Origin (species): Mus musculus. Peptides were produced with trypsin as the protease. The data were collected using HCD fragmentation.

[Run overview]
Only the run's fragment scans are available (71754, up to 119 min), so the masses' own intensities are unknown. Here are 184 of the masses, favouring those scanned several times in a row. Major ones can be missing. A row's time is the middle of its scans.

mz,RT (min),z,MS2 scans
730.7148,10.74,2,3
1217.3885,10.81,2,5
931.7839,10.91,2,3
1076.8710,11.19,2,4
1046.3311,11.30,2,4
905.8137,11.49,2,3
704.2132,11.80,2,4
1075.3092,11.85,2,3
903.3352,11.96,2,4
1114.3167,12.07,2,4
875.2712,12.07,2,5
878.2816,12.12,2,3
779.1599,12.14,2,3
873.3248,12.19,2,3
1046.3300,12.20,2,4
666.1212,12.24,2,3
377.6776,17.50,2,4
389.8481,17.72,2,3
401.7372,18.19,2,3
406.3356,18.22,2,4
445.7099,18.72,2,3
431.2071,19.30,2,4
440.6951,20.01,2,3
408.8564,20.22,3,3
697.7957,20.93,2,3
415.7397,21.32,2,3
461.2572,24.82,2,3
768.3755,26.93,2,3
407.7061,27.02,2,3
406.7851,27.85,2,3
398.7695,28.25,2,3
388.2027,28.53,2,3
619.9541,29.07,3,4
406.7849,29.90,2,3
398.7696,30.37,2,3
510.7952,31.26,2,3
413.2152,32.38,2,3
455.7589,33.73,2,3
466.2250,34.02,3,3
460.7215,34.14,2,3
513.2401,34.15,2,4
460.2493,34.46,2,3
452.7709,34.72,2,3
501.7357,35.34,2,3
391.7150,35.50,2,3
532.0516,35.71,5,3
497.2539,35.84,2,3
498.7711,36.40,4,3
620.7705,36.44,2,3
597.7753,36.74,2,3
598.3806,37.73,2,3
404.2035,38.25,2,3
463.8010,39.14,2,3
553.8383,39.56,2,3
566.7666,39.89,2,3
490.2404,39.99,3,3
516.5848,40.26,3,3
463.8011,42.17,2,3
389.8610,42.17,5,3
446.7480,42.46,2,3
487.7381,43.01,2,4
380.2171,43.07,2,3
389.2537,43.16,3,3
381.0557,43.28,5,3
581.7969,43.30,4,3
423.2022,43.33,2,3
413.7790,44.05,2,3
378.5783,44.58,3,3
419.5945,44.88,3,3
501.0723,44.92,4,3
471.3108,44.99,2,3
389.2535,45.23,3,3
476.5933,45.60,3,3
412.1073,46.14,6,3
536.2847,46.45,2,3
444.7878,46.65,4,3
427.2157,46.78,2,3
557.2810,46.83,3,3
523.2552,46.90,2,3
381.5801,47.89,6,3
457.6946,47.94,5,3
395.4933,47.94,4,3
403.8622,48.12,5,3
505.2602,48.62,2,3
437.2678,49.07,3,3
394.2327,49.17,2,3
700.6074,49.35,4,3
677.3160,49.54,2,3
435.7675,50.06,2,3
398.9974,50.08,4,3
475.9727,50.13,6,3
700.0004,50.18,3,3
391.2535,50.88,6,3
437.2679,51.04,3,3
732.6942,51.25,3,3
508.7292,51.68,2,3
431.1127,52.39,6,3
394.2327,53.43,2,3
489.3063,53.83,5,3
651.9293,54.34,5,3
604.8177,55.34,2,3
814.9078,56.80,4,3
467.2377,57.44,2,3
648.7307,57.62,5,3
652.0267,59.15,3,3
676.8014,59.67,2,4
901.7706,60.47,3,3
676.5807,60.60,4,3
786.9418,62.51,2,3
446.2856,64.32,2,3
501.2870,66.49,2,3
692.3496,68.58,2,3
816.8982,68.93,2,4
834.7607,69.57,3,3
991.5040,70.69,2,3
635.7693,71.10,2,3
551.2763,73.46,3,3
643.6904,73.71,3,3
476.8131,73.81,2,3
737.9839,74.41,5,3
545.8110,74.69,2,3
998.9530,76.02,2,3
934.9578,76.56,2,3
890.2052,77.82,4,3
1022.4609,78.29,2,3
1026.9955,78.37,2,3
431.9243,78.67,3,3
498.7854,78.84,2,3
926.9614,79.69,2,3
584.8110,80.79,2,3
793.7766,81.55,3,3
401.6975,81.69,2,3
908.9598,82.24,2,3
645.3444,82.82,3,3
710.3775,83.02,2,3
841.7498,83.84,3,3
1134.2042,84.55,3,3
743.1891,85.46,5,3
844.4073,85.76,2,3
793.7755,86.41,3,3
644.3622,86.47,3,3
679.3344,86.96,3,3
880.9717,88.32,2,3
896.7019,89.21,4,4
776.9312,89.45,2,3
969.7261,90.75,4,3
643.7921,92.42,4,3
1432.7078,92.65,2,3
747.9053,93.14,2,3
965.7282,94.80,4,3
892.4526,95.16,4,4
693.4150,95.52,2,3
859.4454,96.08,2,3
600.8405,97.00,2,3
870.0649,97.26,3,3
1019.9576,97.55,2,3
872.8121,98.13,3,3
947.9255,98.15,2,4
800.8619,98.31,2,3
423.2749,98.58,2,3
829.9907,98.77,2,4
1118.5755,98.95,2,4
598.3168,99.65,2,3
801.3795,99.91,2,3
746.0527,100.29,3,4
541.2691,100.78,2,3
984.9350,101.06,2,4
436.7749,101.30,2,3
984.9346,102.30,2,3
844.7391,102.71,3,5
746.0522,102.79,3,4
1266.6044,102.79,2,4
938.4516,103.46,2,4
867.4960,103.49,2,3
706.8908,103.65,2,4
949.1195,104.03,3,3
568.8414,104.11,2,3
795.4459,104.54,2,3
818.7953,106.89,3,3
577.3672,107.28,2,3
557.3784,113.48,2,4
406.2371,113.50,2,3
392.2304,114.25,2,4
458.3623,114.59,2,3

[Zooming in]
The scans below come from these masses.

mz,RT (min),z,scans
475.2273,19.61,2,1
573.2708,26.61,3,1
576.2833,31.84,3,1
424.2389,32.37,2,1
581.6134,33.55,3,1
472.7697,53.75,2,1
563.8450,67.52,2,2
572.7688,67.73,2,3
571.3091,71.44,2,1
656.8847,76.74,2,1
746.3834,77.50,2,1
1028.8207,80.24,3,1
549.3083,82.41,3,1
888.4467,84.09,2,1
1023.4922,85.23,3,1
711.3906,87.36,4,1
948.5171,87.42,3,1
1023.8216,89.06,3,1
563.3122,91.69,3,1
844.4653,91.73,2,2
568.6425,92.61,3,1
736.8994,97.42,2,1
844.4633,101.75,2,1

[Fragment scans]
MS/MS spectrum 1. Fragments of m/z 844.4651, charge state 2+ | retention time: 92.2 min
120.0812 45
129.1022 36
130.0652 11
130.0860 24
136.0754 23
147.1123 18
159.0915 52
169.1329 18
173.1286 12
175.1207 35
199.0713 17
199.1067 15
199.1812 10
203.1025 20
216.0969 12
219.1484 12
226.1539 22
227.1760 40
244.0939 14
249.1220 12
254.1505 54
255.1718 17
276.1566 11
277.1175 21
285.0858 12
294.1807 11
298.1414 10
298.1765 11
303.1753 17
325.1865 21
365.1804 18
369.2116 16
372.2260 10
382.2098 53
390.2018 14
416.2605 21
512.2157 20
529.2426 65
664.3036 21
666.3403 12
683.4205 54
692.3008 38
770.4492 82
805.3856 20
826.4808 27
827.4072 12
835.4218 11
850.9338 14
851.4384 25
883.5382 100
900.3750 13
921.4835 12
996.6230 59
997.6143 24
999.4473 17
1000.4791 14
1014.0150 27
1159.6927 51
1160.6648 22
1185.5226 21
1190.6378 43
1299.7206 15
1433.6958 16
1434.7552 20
Suggested sequence: (+26)-INAGM(ox)YILSPAVLQR, 85%
Fragment assignments: 883.54 -> y8, 770.45 -> y7, 529.24 -> b5, 996.62 -> y9, 683.42 -> y6, 254.15 -> b2, 382.21 -> b4, 1159.69 -> y10, 227.18 -> int. IL, 692.30 -> b6, 175.12 -> y1, 136.08 -> imm Y, 226.15 -> a2, 325.19 -> b3, 416.26 -> y3, 1434.76 -> y13, 512.22 -> b5-NH3, 805.39 -> b7, 365.18 -> b4-NH3, 303.18 -> y2, 369.21 -> int. LSPA, 298.18 -> int. LSP, 199.18 -> int. IL-CO

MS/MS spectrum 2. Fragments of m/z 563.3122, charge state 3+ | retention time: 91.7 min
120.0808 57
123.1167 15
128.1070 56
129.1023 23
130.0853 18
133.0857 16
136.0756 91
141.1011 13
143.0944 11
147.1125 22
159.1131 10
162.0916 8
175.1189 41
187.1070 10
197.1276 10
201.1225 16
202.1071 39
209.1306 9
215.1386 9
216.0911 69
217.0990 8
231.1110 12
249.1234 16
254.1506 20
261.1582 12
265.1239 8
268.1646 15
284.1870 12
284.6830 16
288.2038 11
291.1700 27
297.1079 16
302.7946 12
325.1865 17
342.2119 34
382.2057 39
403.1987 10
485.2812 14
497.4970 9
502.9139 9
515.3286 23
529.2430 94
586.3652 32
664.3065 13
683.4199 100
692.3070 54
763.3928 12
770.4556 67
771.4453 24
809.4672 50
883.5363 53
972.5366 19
The same neutral mass as scan 1, at another charge and at about the same time. Recurring here: that scan's b3, b4, b5, b6, y1, y6, y7 and y8.
Suggested sequence: (+26)-INAGM(ox)YILSPAVLQR, 90%
Fragment assignments: 683.42 -> y6, 529.24 -> b5, 136.08 -> imm Y, 770.46 -> y7, 692.31 -> b6, 883.54 -> y8, 175.12 -> y1, 382.21 -> b4, 342.21 -> y6²⁺, 586.37 -> y5, 515.33 -> y4, 254.15 -> b2, 325.19 -> b3, 201.12 -> int. LS, 268.16 -> int. PAV

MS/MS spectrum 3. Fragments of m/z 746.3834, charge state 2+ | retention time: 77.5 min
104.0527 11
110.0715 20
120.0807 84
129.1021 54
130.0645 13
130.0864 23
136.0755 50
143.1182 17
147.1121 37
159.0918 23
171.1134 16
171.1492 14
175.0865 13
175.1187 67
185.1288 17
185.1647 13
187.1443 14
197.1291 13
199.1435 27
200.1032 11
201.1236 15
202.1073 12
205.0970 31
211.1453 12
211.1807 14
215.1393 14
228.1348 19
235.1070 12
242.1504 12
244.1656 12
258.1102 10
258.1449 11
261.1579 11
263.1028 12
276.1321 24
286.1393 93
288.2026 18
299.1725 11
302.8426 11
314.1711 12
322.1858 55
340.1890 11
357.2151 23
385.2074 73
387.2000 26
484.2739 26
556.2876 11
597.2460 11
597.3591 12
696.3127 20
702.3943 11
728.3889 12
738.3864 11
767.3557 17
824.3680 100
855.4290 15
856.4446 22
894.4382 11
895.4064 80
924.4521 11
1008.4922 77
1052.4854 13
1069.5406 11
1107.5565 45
Suggested sequence: ADVVVLAGAVC(cam)DFR, 98%
Fragment assignments: 824.37 -> y7, 286.14 -> b3, 120.08 -> imm F, 895.41 -> y8, 1008.49 -> y9, 385.21 -> b4, 175.12 -> y1, 322.19 -> y2, 1107.56 -> y10, 199.14 -> int. VV, 484.27 -> b5, 357.22 -> a4, 696.31 -> y5, 228.13 -> int. GAV, 185.13 -> int. LA, 767.36 -> y6, 143.12 -> int. AV-CO, 171.11 -> int. AV, 171.15 -> int. VV-CO, 597.36 -> b6, 242.15 -> int. LAG, 263.10 -> int. DF, 235.11 -> int. DF-CO, 314.17 -> int. DVV, 258.14 -> a3, 597.25 -> y4, 299.17 -> int. AGAV, 200.10 -> int. AGA

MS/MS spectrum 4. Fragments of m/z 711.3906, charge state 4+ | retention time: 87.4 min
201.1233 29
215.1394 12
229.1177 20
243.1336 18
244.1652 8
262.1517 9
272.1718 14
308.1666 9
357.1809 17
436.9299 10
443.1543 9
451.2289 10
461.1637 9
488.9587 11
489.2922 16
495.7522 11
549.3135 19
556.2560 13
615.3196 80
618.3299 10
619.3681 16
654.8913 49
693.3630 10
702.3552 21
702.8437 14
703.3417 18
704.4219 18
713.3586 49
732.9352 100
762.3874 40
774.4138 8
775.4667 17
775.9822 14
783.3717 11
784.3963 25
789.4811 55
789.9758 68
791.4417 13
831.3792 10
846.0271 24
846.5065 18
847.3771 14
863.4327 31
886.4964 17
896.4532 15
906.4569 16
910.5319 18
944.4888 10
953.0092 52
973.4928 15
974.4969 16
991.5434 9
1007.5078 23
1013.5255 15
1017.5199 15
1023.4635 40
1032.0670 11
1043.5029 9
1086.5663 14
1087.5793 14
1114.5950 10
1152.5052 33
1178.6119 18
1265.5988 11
Suggested sequence: RPLRSSGVALSIAVGLLEC(cam)TFPNTGAR, 90%
Fragment assignments: 732.94 -> b15²⁺, 615.32 -> y6, 789.98 -> b16²⁺ M+1, 789.48 -> b16²⁺, 654.89 -> b13²⁺, 1023.46 -> y9, 762.39 -> y7, 1152.51 -> y10, 863.43 -> y8, 201.12 -> int. LS, 846.03 -> b17²⁺, 704.42 -> b14²⁺, 910.53 -> b18²⁺, 243.13 -> int. LE, 489.29 -> b15³⁺ M+1, 619.37 -> b12²⁺, 215.14 -> int. LE-CO, 488.96 -> b15³⁺, 1032.07 -> b20-H2O²⁺, 1265.60 -> y11, 1114.60 -> b21²⁺, 436.93 -> b13³⁺, 308.17 -> y6²⁺

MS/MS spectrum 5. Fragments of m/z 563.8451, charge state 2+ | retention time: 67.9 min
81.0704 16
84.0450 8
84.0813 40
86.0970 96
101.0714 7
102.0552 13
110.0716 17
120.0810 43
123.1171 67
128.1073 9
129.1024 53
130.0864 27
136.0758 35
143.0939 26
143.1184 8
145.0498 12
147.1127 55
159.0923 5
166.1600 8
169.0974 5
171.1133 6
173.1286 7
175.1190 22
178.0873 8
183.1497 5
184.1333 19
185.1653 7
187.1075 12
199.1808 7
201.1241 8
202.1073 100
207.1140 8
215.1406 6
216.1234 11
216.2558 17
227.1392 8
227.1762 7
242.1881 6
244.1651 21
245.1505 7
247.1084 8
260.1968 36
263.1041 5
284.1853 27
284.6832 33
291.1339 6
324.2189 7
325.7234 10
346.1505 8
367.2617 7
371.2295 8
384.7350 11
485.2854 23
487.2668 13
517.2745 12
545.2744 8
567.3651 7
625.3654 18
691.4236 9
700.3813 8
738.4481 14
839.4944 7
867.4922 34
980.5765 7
Suggested sequence: (+26)-SRLELLELK, 30%
Fragment assignments: 86.10 -> imm L/I, 147.11 -> y1, 129.10 -> y1-H2O, 84.08 -> imm K-NH3, 260.20 -> y2, 867.49 -> b7, 130.09 -> y1-NH3, 625.37 -> b5, 738.45 -> b6, 102.06 -> imm E, 84.05 -> imm E-H2O, 371.23 -> y3-H2O, 980.58 -> b8, 839.49 -> a7, 242.19 -> y2-H2O

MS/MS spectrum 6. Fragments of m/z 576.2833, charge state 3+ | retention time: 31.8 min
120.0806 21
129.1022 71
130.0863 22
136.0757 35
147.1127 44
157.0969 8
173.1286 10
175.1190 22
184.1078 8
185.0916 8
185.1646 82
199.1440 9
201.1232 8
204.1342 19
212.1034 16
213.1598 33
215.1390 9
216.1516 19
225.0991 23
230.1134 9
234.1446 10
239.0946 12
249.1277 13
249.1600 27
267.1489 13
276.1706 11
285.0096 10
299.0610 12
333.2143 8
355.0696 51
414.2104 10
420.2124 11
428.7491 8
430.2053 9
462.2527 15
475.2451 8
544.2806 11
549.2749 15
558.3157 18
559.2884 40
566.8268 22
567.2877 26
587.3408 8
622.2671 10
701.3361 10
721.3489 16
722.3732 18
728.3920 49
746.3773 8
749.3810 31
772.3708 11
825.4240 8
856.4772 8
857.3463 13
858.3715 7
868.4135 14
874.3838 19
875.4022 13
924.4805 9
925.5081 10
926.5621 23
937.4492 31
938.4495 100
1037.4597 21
Suggested sequence: (+26)-NAIHTYTQAGSHMAAK, 35%
Fragment assignments: 938.45 -> b8-NH3, 129.10 -> y1-H2O, 147.11 -> y1, 136.08 -> imm Y, 749.38 -> y14-H2O²⁺, 937.45 -> b8-H2O, 130.09 -> y1-NH3, 212.10 -> b2, 462.25 -> b4, 772.37 -> y8, 414.21 -> b7²⁺, 701.34 -> y7, 201.12 -> y2-NH3, 184.11 -> a2

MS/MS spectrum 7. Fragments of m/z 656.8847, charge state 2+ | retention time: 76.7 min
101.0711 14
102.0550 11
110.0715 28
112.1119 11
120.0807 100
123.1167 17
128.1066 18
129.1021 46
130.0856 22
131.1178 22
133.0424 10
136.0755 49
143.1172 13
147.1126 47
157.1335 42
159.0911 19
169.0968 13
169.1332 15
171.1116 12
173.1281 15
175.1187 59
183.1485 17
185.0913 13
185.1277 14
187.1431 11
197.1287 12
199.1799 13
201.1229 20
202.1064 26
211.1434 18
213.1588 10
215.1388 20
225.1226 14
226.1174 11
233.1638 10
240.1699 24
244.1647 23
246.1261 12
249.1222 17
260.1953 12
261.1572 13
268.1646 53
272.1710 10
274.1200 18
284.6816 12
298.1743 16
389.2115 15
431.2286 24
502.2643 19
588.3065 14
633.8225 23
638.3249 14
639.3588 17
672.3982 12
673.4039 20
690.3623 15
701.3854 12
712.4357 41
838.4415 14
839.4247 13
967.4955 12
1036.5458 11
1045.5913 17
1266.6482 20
Suggested sequence: (+26)-LQYAVPIINQK, 90%
Fragment assignments: 268.16 -> b2, 136.08 -> imm Y, 147.11 -> y1, 129.10 -> y1-H2O, 712.44 -> y6, 240.17 -> a2, 431.23 -> b3, 130.09 -> y1-NH3, 502.26 -> b4, 1045.59 -> y9, 389.21 -> y3, 101.07 -> imm Q, 112.11 -> a1

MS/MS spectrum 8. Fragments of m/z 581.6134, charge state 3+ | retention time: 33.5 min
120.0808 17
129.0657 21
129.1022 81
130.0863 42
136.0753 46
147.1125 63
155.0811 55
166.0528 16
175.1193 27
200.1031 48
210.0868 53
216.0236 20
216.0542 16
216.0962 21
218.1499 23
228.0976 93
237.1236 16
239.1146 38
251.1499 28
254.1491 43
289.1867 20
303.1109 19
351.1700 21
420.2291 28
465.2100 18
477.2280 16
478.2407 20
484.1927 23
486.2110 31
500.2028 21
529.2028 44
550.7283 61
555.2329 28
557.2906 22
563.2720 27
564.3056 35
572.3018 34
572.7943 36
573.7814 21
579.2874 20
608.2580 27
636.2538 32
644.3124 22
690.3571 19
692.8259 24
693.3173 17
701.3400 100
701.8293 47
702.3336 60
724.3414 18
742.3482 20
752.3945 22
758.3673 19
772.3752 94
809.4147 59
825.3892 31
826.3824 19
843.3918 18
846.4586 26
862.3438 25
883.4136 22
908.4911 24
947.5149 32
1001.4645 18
Suggested sequence: (ac)-NAIHTYTQAGSHMAAK, 80%
Fragment assignments: 701.34 -> y7, 772.38 -> y8, 228.10 -> b2, 129.10 -> y1-H2O, 147.11 -> y1, 702.33 -> y13²⁺ M+1, 210.09 -> b2-H2O, 200.10 -> a2, 701.83 -> y13²⁺, 136.08 -> imm Y, 130.09 -> y1-NH3, 239.11 -> int. HT, 825.39 -> b7-H2O, 251.15 -> int. IH, 420.23 -> y4, 692.83 -> y13-H2O²⁺, 218.15 -> y2, 883.41 -> y9-NH3, 557.29 -> y5, 644.31 -> y6, 351.17 -> y7²⁺, 216.10 -> int. AGS, 129.07 -> a1, 478.24 -> b4, 742.35 -> b6, 579.29 -> b5, 289.19 -> y3, 758.37 -> y14²⁺, 843.39 -> b7, 724.34 -> b6-H2O, 693.32 -> y13-NH3²⁺, 477.23 -> b8-H2O²⁺

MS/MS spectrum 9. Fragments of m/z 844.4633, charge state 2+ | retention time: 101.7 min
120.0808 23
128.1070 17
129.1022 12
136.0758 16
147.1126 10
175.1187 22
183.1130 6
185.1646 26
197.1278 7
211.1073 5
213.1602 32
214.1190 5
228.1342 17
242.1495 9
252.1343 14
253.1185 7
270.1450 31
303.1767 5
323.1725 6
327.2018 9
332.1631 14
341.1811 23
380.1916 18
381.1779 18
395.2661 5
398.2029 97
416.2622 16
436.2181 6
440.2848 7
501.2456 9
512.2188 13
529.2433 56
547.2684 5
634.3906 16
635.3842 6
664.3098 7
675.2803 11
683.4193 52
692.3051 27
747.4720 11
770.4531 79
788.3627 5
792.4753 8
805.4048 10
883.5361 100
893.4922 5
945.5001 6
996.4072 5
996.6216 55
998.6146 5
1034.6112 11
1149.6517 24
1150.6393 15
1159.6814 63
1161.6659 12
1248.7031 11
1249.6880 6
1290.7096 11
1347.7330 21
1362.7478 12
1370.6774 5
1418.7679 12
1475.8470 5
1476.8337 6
Same neutral mass as scan 2, at another charge, but 10 min later. A modification may sit on another residue here, which would move the fragments between the two sites. The peaks in common include scan 2's b5, b6, y1, y6, y7 and y8.
Suggested sequence: (ac)-INAGMYILSPAVLQR, 60%
Fragment assignments: 883.54 -> y8, 398.20 -> b4, 770.45 -> y7, 1159.68 -> y10, 529.24 -> b5, 996.62 -> y9, 683.42 -> y6, 213.16 -> int. VL, 270.15 -> b2, 692.31 -> b6, 185.16 -> int. VL-CO, 341.18 -> b3, 175.12 -> y1, 1347.73 -> y12, 380.19 -> b4-H2O, 381.18 -> b4-NH3, 128.11 -> a1, 416.26 -> y3, 136.08 -> imm Y, 252.13 -> b2-H2O, 512.22 -> b5-NH3, 1418.77 -> y13, 1290.71 -> y11, 675.28 -> b6-NH3, 242.15 -> a2, 501.25 -> a5, 253.12 -> b2-NH3, 664.31 -> a6, 323.17 -> b3-H2O, 303.18 -> y2, 788.36 -> b7-NH3

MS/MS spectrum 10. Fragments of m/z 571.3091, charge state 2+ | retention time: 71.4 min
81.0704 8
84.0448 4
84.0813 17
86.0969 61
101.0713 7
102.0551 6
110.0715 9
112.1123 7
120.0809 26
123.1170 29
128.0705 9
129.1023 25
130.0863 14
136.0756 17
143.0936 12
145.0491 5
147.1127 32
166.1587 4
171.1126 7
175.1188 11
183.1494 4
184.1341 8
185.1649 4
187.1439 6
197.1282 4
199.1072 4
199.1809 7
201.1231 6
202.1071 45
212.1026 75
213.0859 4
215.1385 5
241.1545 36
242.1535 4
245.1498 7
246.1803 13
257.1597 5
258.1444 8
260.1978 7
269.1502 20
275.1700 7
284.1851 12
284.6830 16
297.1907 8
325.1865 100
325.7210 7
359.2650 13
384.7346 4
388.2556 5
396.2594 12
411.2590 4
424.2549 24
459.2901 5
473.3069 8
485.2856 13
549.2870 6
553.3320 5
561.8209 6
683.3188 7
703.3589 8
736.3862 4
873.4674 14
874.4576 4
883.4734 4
Suggested sequence: (+26)-LEGLEDALQK, 85%
Fragment assignments: 86.10 -> imm L/I, 241.15 -> a2, 147.11 -> y1, 129.10 -> y1-H2O, 269.15 -> b2, 84.08 -> imm K-NH3, 873.47 -> y8, 130.09 -> y1-NH3, 258.14 -> y2-NH3, 703.36 -> y6, 112.11 -> a1, 275.17 -> y2, 101.07 -> imm Q, 683.32 -> b6, 102.06 -> imm E, 257.16 -> y2-H2O, 459.29 -> y4, 388.26 -> y3, 84.04 -> imm E-H2O

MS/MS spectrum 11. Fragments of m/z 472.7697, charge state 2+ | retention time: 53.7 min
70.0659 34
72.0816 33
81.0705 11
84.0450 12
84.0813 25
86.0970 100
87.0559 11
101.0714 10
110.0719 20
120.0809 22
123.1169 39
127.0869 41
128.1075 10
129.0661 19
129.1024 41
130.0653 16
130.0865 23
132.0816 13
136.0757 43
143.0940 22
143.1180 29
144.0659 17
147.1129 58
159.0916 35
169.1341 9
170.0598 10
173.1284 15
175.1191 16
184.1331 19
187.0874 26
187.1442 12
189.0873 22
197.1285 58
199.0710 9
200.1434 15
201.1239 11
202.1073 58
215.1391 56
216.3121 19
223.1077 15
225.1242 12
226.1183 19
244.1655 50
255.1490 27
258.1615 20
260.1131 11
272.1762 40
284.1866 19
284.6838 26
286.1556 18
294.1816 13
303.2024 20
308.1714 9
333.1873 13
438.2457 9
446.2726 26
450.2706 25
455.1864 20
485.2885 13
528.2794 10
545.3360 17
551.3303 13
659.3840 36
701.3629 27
Suggested sequence: VWNVITGR, 99%
Fragment assignments: 86.10 -> imm L/I, 659.38 -> y6, 159.09 -> imm W, 72.08 -> imm V, 446.27 -> y4, 258.16 -> a2, 286.16 -> b2, 545.34 -> y5, 175.12 -> y1, 333.19 -> y3, 87.06 -> imm N

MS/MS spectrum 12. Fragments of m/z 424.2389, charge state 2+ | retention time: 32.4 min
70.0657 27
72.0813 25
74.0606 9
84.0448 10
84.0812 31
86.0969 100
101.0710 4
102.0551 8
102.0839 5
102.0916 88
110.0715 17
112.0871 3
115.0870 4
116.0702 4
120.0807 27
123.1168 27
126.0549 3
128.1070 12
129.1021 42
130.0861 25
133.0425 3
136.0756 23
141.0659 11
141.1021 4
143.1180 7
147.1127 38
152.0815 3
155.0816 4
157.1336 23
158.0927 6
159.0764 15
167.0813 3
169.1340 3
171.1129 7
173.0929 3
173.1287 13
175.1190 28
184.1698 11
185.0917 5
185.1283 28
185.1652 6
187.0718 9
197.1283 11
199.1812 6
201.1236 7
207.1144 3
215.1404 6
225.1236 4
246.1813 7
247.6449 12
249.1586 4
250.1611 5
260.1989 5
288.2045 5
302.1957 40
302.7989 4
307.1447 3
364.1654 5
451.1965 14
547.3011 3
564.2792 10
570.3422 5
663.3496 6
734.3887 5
Suggested sequence: IAVISGC(cam)K, 99%
Fragment assignments: 86.10 -> imm L/I, 129.10 -> y1-H2O, 147.11 -> y1, 84.08 -> imm K-NH3, 185.13 -> b2, 130.09 -> y1-NH3, 72.08 -> imm V, 157.13 -> a2, 451.20 -> y4, 564.28 -> y5, 663.35 -> y6, 364.17 -> y3, 734.39 -> y7, 307.14 -> y2, 133.04 -> imm C(cam)

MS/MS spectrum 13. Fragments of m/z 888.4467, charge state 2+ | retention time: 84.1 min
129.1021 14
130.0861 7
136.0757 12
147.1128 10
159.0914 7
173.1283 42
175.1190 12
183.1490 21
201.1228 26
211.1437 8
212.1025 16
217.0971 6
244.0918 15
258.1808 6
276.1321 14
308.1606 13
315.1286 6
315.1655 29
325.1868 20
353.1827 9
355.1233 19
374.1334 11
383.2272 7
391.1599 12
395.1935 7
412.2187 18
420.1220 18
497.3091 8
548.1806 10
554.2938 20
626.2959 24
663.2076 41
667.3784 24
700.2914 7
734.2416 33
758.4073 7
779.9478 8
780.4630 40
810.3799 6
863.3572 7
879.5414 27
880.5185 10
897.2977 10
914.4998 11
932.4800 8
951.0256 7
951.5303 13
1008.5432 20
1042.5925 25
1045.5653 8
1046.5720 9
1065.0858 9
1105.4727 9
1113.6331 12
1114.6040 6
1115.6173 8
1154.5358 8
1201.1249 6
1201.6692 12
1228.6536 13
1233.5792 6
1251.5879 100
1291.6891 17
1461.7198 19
Suggested sequence: SINPLPGTWEEYLEK, 99%
Fragment assignments: 1251.59 -> y10, 173.13 -> a2, 315.17 -> b3, 201.12 -> b2, 626.30 -> y10²⁺, 325.19 -> int. INP, 1461.72 -> y12, 412.22 -> b4, 129.10 -> y1-H2O, 136.08 -> imm Y, 147.11 -> y1, 1154.54 -> y9, 130.09 -> y1-NH3, 700.29 -> int. PGTWEE, 395.19 -> b4-NH3, 159.09 -> imm W, 810.38 -> y6, 1233.58 -> y10-H2O

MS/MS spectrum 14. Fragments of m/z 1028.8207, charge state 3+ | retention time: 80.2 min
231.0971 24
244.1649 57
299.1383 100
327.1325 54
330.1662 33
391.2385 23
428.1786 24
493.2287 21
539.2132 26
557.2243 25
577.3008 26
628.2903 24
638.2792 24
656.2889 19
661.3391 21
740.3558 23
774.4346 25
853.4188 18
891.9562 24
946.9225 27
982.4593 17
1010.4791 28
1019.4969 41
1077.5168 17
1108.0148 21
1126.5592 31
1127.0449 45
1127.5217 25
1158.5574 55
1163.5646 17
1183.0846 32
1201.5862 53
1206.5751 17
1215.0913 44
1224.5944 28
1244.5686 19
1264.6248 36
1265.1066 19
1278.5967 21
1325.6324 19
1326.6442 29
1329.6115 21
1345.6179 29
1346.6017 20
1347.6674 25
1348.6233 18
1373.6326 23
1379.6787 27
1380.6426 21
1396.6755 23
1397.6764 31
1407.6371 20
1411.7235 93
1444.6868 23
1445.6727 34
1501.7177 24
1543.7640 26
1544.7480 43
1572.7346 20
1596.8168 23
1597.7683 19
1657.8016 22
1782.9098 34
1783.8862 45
Suggested sequence: YYTEVITNNGM(ox)PLAKEDEFLYGEFPK, 99%
Fragment assignments: 299.14 -> a2, 244.16 -> y2, 1158.56 -> y20²⁺, 327.13 -> b2, 1215.09 -> y21²⁺, 1264.62 -> y22²⁺, 1782.91 -> y15, 330.17 -> int. TEV, 1183.08 -> y21-CH4SO²⁺, 1379.68 -> y24²⁺, 577.30 -> y5, 539.21 -> b4-H2O, 1347.67 -> y24-CH4SO²⁺, 557.22 -> b4, 891.96 -> y15²⁺, 428.18 -> b3, 638.28 -> b5-H2O, 1501.72 -> y12, 1373.63 -> y11, 740.36 -> y6, 391.24 -> y3, 493.23 -> int. YTEV, 1108.01 -> y19²⁺, 1572.73 -> y13, 656.29 -> b5, 1244.57 -> y10, 1206.58 -> y21-NH3²⁺

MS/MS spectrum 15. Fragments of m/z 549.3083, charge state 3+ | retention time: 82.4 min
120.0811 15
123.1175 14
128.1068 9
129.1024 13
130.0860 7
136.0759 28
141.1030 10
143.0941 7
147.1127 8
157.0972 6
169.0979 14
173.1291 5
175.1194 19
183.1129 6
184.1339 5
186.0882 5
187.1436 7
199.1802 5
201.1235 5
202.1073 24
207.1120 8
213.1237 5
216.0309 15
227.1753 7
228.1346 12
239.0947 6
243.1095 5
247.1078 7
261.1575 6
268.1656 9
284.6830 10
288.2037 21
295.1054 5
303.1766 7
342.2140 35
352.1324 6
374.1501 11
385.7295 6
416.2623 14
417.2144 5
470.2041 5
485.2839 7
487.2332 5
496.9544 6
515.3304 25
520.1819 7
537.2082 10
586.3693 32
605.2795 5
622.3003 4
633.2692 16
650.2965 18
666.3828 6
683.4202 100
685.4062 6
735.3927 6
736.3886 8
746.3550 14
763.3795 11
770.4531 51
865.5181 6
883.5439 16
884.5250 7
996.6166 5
Compared with scan 2, this peptide measures about 42.01 Da lighter. The peaks in common include scan 2's y1, y4, y5, y6, y6²⁺, y7 and y8. Shifted by that mass: scan 2's b5 to 487.23, b6 to 650.30.
Suggested sequence: INAGMYILSPAVLQR, 99%
Fragment assignments: 683.42 -> y6, 770.45 -> y7, 342.21 -> y6²⁺, 586.37 -> y5, 136.08 -> imm Y, 515.33 -> y4, 175.12 -> y1, 650.30 -> b6, 883.54 -> y8, 633.27 -> b6-NH3, 416.26 -> y3, 169.10 -> int. PA, 746.36 -> b7-NH3, 228.13 -> b2, 763.38 -> b7, 374.15 -> int. NAGM, 141.10 -> int. PA-CO, 268.17 -> int. PAV, 303.18 -> y2, 227.18 -> int. IL, 352.13 -> int. GMY, 385.73 -> y7²⁺, 865.52 -> y8-H2O, 183.11 -> int. LS-H2O, 201.12 -> int. LS, 173.13 -> int. LS-CO, 243.11 -> int. NAG, 470.20 -> b5-NH3, 996.62 -> y9, 487.23 -> b5, 199.18 -> int. IL-CO, 186.09 -> int. NA, 622.30 -> a6

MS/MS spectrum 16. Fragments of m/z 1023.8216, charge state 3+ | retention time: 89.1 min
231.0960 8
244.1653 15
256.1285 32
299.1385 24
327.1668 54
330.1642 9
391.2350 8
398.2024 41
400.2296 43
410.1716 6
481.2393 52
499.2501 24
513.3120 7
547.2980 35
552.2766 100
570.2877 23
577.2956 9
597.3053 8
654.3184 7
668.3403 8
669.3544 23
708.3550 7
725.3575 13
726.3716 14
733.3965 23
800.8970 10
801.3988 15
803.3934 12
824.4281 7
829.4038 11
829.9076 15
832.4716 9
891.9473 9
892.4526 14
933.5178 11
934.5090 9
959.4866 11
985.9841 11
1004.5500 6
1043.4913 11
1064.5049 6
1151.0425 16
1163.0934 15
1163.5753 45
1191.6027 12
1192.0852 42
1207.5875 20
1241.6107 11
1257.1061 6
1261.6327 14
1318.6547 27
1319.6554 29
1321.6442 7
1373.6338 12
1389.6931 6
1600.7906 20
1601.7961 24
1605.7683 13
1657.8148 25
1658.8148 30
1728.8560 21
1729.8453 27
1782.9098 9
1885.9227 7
Relative to scan 14, the neutral mass is about 15.00 Da lighter. Shared peaks include that scan's y2, y3, y5, y11, y15 and y15²⁺. Shifted by that mass, divided by the ion's charge: that scan's y20²⁺ to 1151.04, y21²⁺ to 1207.59, y22²⁺ to 1257.11.
Suggested sequence: YYTEVITNN(deam)GMPLAKEDEFLYGEFPK, 85%
Fragment assignments: 299.14 -> a2, 1207.59 -> y21²⁺, 1151.04 -> y20²⁺, 244.17 -> y2, 892.45 -> y15²⁺ M+1, 1373.63 -> y11, 985.98 -> y17²⁺, 1043.49 -> y18²⁺, 577.30 -> y5, 891.95 -> y15²⁺, 1782.91 -> y15, 391.24 -> y3, 1321.64 -> y23²⁺, 1257.11 -> y22²⁺, 410.17 -> b3-H2O

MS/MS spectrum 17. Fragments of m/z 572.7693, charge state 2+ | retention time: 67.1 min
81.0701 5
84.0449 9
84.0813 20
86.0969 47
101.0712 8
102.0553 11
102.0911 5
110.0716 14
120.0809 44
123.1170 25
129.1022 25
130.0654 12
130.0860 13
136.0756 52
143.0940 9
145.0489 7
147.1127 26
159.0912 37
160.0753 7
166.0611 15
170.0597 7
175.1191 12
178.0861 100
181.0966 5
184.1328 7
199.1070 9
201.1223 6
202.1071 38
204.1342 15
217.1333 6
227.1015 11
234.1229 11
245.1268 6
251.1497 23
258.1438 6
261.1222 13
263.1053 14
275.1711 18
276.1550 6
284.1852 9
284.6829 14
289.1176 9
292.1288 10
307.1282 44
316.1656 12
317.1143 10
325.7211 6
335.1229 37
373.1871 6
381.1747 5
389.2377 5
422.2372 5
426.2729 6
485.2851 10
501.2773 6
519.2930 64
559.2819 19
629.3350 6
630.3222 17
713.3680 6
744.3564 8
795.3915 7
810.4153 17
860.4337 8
Suggested sequence: none found

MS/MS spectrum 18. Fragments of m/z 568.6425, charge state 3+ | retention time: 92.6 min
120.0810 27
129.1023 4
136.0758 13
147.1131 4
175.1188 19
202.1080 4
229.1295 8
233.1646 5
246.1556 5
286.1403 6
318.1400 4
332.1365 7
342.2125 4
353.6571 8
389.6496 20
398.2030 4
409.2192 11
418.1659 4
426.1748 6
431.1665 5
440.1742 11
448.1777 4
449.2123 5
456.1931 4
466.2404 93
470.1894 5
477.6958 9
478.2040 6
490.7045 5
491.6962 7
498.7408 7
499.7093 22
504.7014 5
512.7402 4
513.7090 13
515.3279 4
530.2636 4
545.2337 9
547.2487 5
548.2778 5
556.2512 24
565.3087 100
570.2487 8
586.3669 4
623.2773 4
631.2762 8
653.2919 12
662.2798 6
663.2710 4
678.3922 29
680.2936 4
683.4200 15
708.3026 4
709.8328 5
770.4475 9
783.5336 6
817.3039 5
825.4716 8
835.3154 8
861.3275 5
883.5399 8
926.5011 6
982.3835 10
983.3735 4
Suggested sequence: (ac)-INAGM(ox)YILSPAVLQR, 40%
Fragment assignments: 175.12 -> y1, 683.42 -> y6, 136.08 -> imm Y, 545.23 -> b5, 770.45 -> y7, 883.54 -> y8, 586.37 -> y5, 515.33 -> y4, 342.21 -> y6²⁺, 398.20 -> b4, 708.30 -> b6

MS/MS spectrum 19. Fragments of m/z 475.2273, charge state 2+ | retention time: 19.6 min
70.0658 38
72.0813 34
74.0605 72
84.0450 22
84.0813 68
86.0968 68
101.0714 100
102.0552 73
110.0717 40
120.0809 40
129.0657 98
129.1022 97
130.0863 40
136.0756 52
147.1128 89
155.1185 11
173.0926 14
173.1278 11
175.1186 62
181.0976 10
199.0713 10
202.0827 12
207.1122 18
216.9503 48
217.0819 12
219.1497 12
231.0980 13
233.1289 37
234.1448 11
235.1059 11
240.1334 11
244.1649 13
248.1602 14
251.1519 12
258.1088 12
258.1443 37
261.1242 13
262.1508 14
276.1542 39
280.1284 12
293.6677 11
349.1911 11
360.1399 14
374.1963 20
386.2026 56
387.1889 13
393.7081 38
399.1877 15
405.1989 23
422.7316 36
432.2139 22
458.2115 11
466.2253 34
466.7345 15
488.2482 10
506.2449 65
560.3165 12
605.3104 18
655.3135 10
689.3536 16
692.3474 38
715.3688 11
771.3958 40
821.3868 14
Suggested sequence: GAESVTEEK, 99%
Fragment assignments: 101.07 -> a2, 129.07 -> b2, 129.10 -> y1-H2O, 147.11 -> y1, 102.06 -> imm E, 74.06 -> imm T, 84.08 -> imm K-NH3, 506.24 -> y4, 130.09 -> y1-NH3, 276.15 -> y2, 692.35 -> y6, 258.14 -> y2-H2O, 466.23 -> parent-H2O²⁺, 72.08 -> imm V, 405.20 -> y3, 84.05 -> imm E-H2O, 605.31 -> y5, 821.39 -> y7, 360.14 -> int. TEE, 387.19 -> y3-H2O, 258.11 -> b3

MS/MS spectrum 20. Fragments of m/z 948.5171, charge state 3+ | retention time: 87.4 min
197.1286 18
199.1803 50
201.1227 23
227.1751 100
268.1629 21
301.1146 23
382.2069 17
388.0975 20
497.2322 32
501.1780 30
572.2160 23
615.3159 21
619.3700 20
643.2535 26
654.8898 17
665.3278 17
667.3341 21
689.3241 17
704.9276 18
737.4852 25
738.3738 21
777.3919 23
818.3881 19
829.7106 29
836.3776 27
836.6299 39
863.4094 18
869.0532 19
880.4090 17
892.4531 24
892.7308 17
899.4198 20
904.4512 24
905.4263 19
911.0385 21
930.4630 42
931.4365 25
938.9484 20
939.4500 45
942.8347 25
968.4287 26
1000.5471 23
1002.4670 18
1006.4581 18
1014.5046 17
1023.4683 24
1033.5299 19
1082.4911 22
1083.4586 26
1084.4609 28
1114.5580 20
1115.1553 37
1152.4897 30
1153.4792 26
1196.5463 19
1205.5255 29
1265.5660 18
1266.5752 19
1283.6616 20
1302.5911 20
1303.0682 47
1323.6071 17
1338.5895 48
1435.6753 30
Suggested sequence: RPLRSSGVALSIAVGLLEC(cam)TFPNTGAR isolated at M+1, 60%
Fragment assignments: 1435.68 -> y13, 1152.49 -> y10, 1023.47 -> y9, 615.32 -> y6, 619.37 -> b12²⁺, 1266.58 -> y11 M+1, 1265.57 -> y11, 1006.46 -> y9-NH3, 654.89 -> b13²⁺

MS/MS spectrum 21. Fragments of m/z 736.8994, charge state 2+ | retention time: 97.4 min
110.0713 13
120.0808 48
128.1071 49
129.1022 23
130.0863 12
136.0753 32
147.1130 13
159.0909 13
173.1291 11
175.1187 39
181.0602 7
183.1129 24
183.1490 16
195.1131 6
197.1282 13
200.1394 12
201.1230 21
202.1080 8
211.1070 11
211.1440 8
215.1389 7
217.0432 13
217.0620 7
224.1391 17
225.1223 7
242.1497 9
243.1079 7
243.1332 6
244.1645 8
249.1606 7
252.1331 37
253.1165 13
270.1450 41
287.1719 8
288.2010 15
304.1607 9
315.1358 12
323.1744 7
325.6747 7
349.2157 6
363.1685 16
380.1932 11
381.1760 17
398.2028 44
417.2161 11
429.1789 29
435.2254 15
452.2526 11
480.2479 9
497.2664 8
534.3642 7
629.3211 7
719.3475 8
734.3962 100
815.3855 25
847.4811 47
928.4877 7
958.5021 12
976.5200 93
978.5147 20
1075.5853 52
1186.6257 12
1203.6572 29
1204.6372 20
Suggested sequence: (ac)-LNQVELPYWLR, 40%
Fragment assignments: 734.40 -> y5, 976.52 -> y7, 1075.59 -> y8, 128.11 -> a1, 847.48 -> y6, 398.20 -> b3, 270.15 -> b2, 175.12 -> y1, 252.13 -> b2-H2O, 136.08 -> imm Y, 1203.66 -> y9, 381.18 -> b3-NH3, 183.15 -> int. LP-CO, 288.20 -> y2, 253.12 -> b2-NH3, 159.09 -> imm W, 1186.63 -> y9-NH3, 958.50 -> y7-H2O, 380.19 -> b3-H2O, 480.25 -> b4-NH3, 242.15 -> a2, 211.14 -> int. LP, 497.27 -> b4, 225.12 -> int. EL-H2O, 243.11 -> int. NQ, 215.14 -> int. EL-CO, 243.13 -> int. EL

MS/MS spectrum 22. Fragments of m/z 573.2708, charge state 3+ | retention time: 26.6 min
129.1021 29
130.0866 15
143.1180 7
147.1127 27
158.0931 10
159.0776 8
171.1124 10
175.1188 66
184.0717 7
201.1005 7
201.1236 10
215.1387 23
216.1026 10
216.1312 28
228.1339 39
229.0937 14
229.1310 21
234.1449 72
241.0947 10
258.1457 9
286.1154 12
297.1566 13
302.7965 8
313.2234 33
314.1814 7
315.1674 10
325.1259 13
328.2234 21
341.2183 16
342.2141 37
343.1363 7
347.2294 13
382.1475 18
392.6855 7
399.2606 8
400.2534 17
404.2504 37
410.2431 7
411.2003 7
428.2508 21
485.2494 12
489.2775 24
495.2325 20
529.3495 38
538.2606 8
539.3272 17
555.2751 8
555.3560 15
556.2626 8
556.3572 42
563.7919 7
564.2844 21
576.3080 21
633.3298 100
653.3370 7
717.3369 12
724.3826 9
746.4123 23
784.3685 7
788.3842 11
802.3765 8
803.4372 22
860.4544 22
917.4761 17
Suggested sequence: N(deam)AIHTYTQAGSHM(ox)AAK, 60% or N(deam)AIHTYTQAGSH(ox)MAAK, 10%
The fragments leave the site open.
Fragment assignments, taking the likeliest candidate: 129.10 -> y1-H2O, 147.11 -> y1, 130.09 -> y1-NH3, 717.34 -> y7, 788.38 -> y8, 201.12 -> y2-NH3, 556.26 -> y5-NH3, 159.08 -> a2, 802.38 -> b7, 538.26 -> b5, 653.34 -> y7-CH4SO, 392.69 -> b7-H2O²⁺, 784.37 -> b7-H2O

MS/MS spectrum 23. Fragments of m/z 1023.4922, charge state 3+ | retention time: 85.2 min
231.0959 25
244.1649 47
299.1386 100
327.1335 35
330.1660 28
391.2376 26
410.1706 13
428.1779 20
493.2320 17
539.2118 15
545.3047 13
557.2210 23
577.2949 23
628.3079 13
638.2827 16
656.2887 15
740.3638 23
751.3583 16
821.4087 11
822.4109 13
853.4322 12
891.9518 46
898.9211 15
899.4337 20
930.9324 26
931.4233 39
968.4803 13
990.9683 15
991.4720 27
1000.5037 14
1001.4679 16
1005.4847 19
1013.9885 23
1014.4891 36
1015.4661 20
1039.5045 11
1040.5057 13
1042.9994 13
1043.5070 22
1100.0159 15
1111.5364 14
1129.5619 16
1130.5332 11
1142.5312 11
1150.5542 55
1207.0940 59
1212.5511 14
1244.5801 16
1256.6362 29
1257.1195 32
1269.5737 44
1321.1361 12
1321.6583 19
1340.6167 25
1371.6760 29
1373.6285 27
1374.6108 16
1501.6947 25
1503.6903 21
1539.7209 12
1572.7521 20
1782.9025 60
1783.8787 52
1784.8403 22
Relative to scan 16, this peptide measures about 0.99 Da lighter. Recurring here: scan 16's y2, y3, y5, y11, y15 and y15²⁺. Shifted by that mass, divided by the ion's charge: that scan's y18²⁺ to 1043.00, y20²⁺ to 1150.55, y21²⁺ to 1207.09, y22²⁺ to 1256.64, y23²⁺ to 1321.14.
Suggested sequence: YYTEVITNNGMPLAKEDEFLYGEFPK, 99%
Fragment assignments: 299.14 -> a2, 1782.90 -> y15, 1207.09 -> y21²⁺, 1150.55 -> y20²⁺, 244.16 -> y2, 891.95 -> y15²⁺, 327.13 -> b2, 1371.68 -> y24²⁺, 1256.64 -> y22²⁺, 330.17 -> int. TEV, 1373.63 -> y11, 391.24 -> y3, 231.10 -> int. TE, 1501.69 -> y12, 577.29 -> y5, 740.36 -> y6, 557.22 -> b4, 1043.51 -> y18²⁺ M+1, 428.18 -> b3, 1572.75 -> y13, 638.28 -> b5-H2O, 1129.56 -> y9, 751.36 -> y12²⁺, 1244.58 -> y10, 656.29 -> b5, 539.21 -> b4-H2O, 1100.02 -> y19²⁺, 1000.50 -> y8, 1111.54 -> y9-H2O, 410.17 -> b3-H2O, 1043.00 -> y18²⁺, 1321.14 -> y23²⁺, 853.43 -> y7

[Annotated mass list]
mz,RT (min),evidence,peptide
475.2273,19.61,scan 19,GAESVTEEK
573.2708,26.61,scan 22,N(deam)AIHTYTQAGSHM(ox)AAK (uncertain)
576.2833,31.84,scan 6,(+26)-NAIHTYTQAGSHMAAK (only a guess)
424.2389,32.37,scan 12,IAVISGC(cam)K
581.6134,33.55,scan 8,(ac)-NAIHTYTQAGSHMAAK (uncertain)
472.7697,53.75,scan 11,VWNVITGR
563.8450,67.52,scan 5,(+26)-SRLELLELK (only a guess)
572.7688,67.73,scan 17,unknown
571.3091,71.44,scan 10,(+26)-LEGLEDALQK
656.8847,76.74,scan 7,(+26)-LQYAVPIINQK
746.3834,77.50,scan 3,ADVVVLAGAVC(cam)DFR
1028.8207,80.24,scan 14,YYTEVITNNGM(ox)PLAKEDEFLYGEFPK
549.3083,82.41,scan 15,INAGMYILSPAVLQR
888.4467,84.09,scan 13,SINPLPGTWEEYLEK
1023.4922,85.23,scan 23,YYTEVITNNGMPLAKEDEFLYGEFPK
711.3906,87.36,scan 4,RPLRSSGVALSIAVGLLEC(cam)TFPNTGAR
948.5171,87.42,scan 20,RPLRSSGVALSIAVGLLEC(cam)TFPNTGAR isolated at M+1 (uncertain)
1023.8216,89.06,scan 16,YYTEVITNN(deam)GMPLAKEDEFLYGEFPK
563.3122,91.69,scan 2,(+26)-INAGM(ox)YILSPAVLQR
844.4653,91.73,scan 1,(+26)-INAGM(ox)YILSPAVLQR
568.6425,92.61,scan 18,(ac)-INAGM(ox)YILSPAVLQR (only a guess)
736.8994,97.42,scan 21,(ac)-LNQVELPYWLR (only a guess)
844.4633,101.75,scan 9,(ac)-INAGMYILSPAVLQR (uncertain)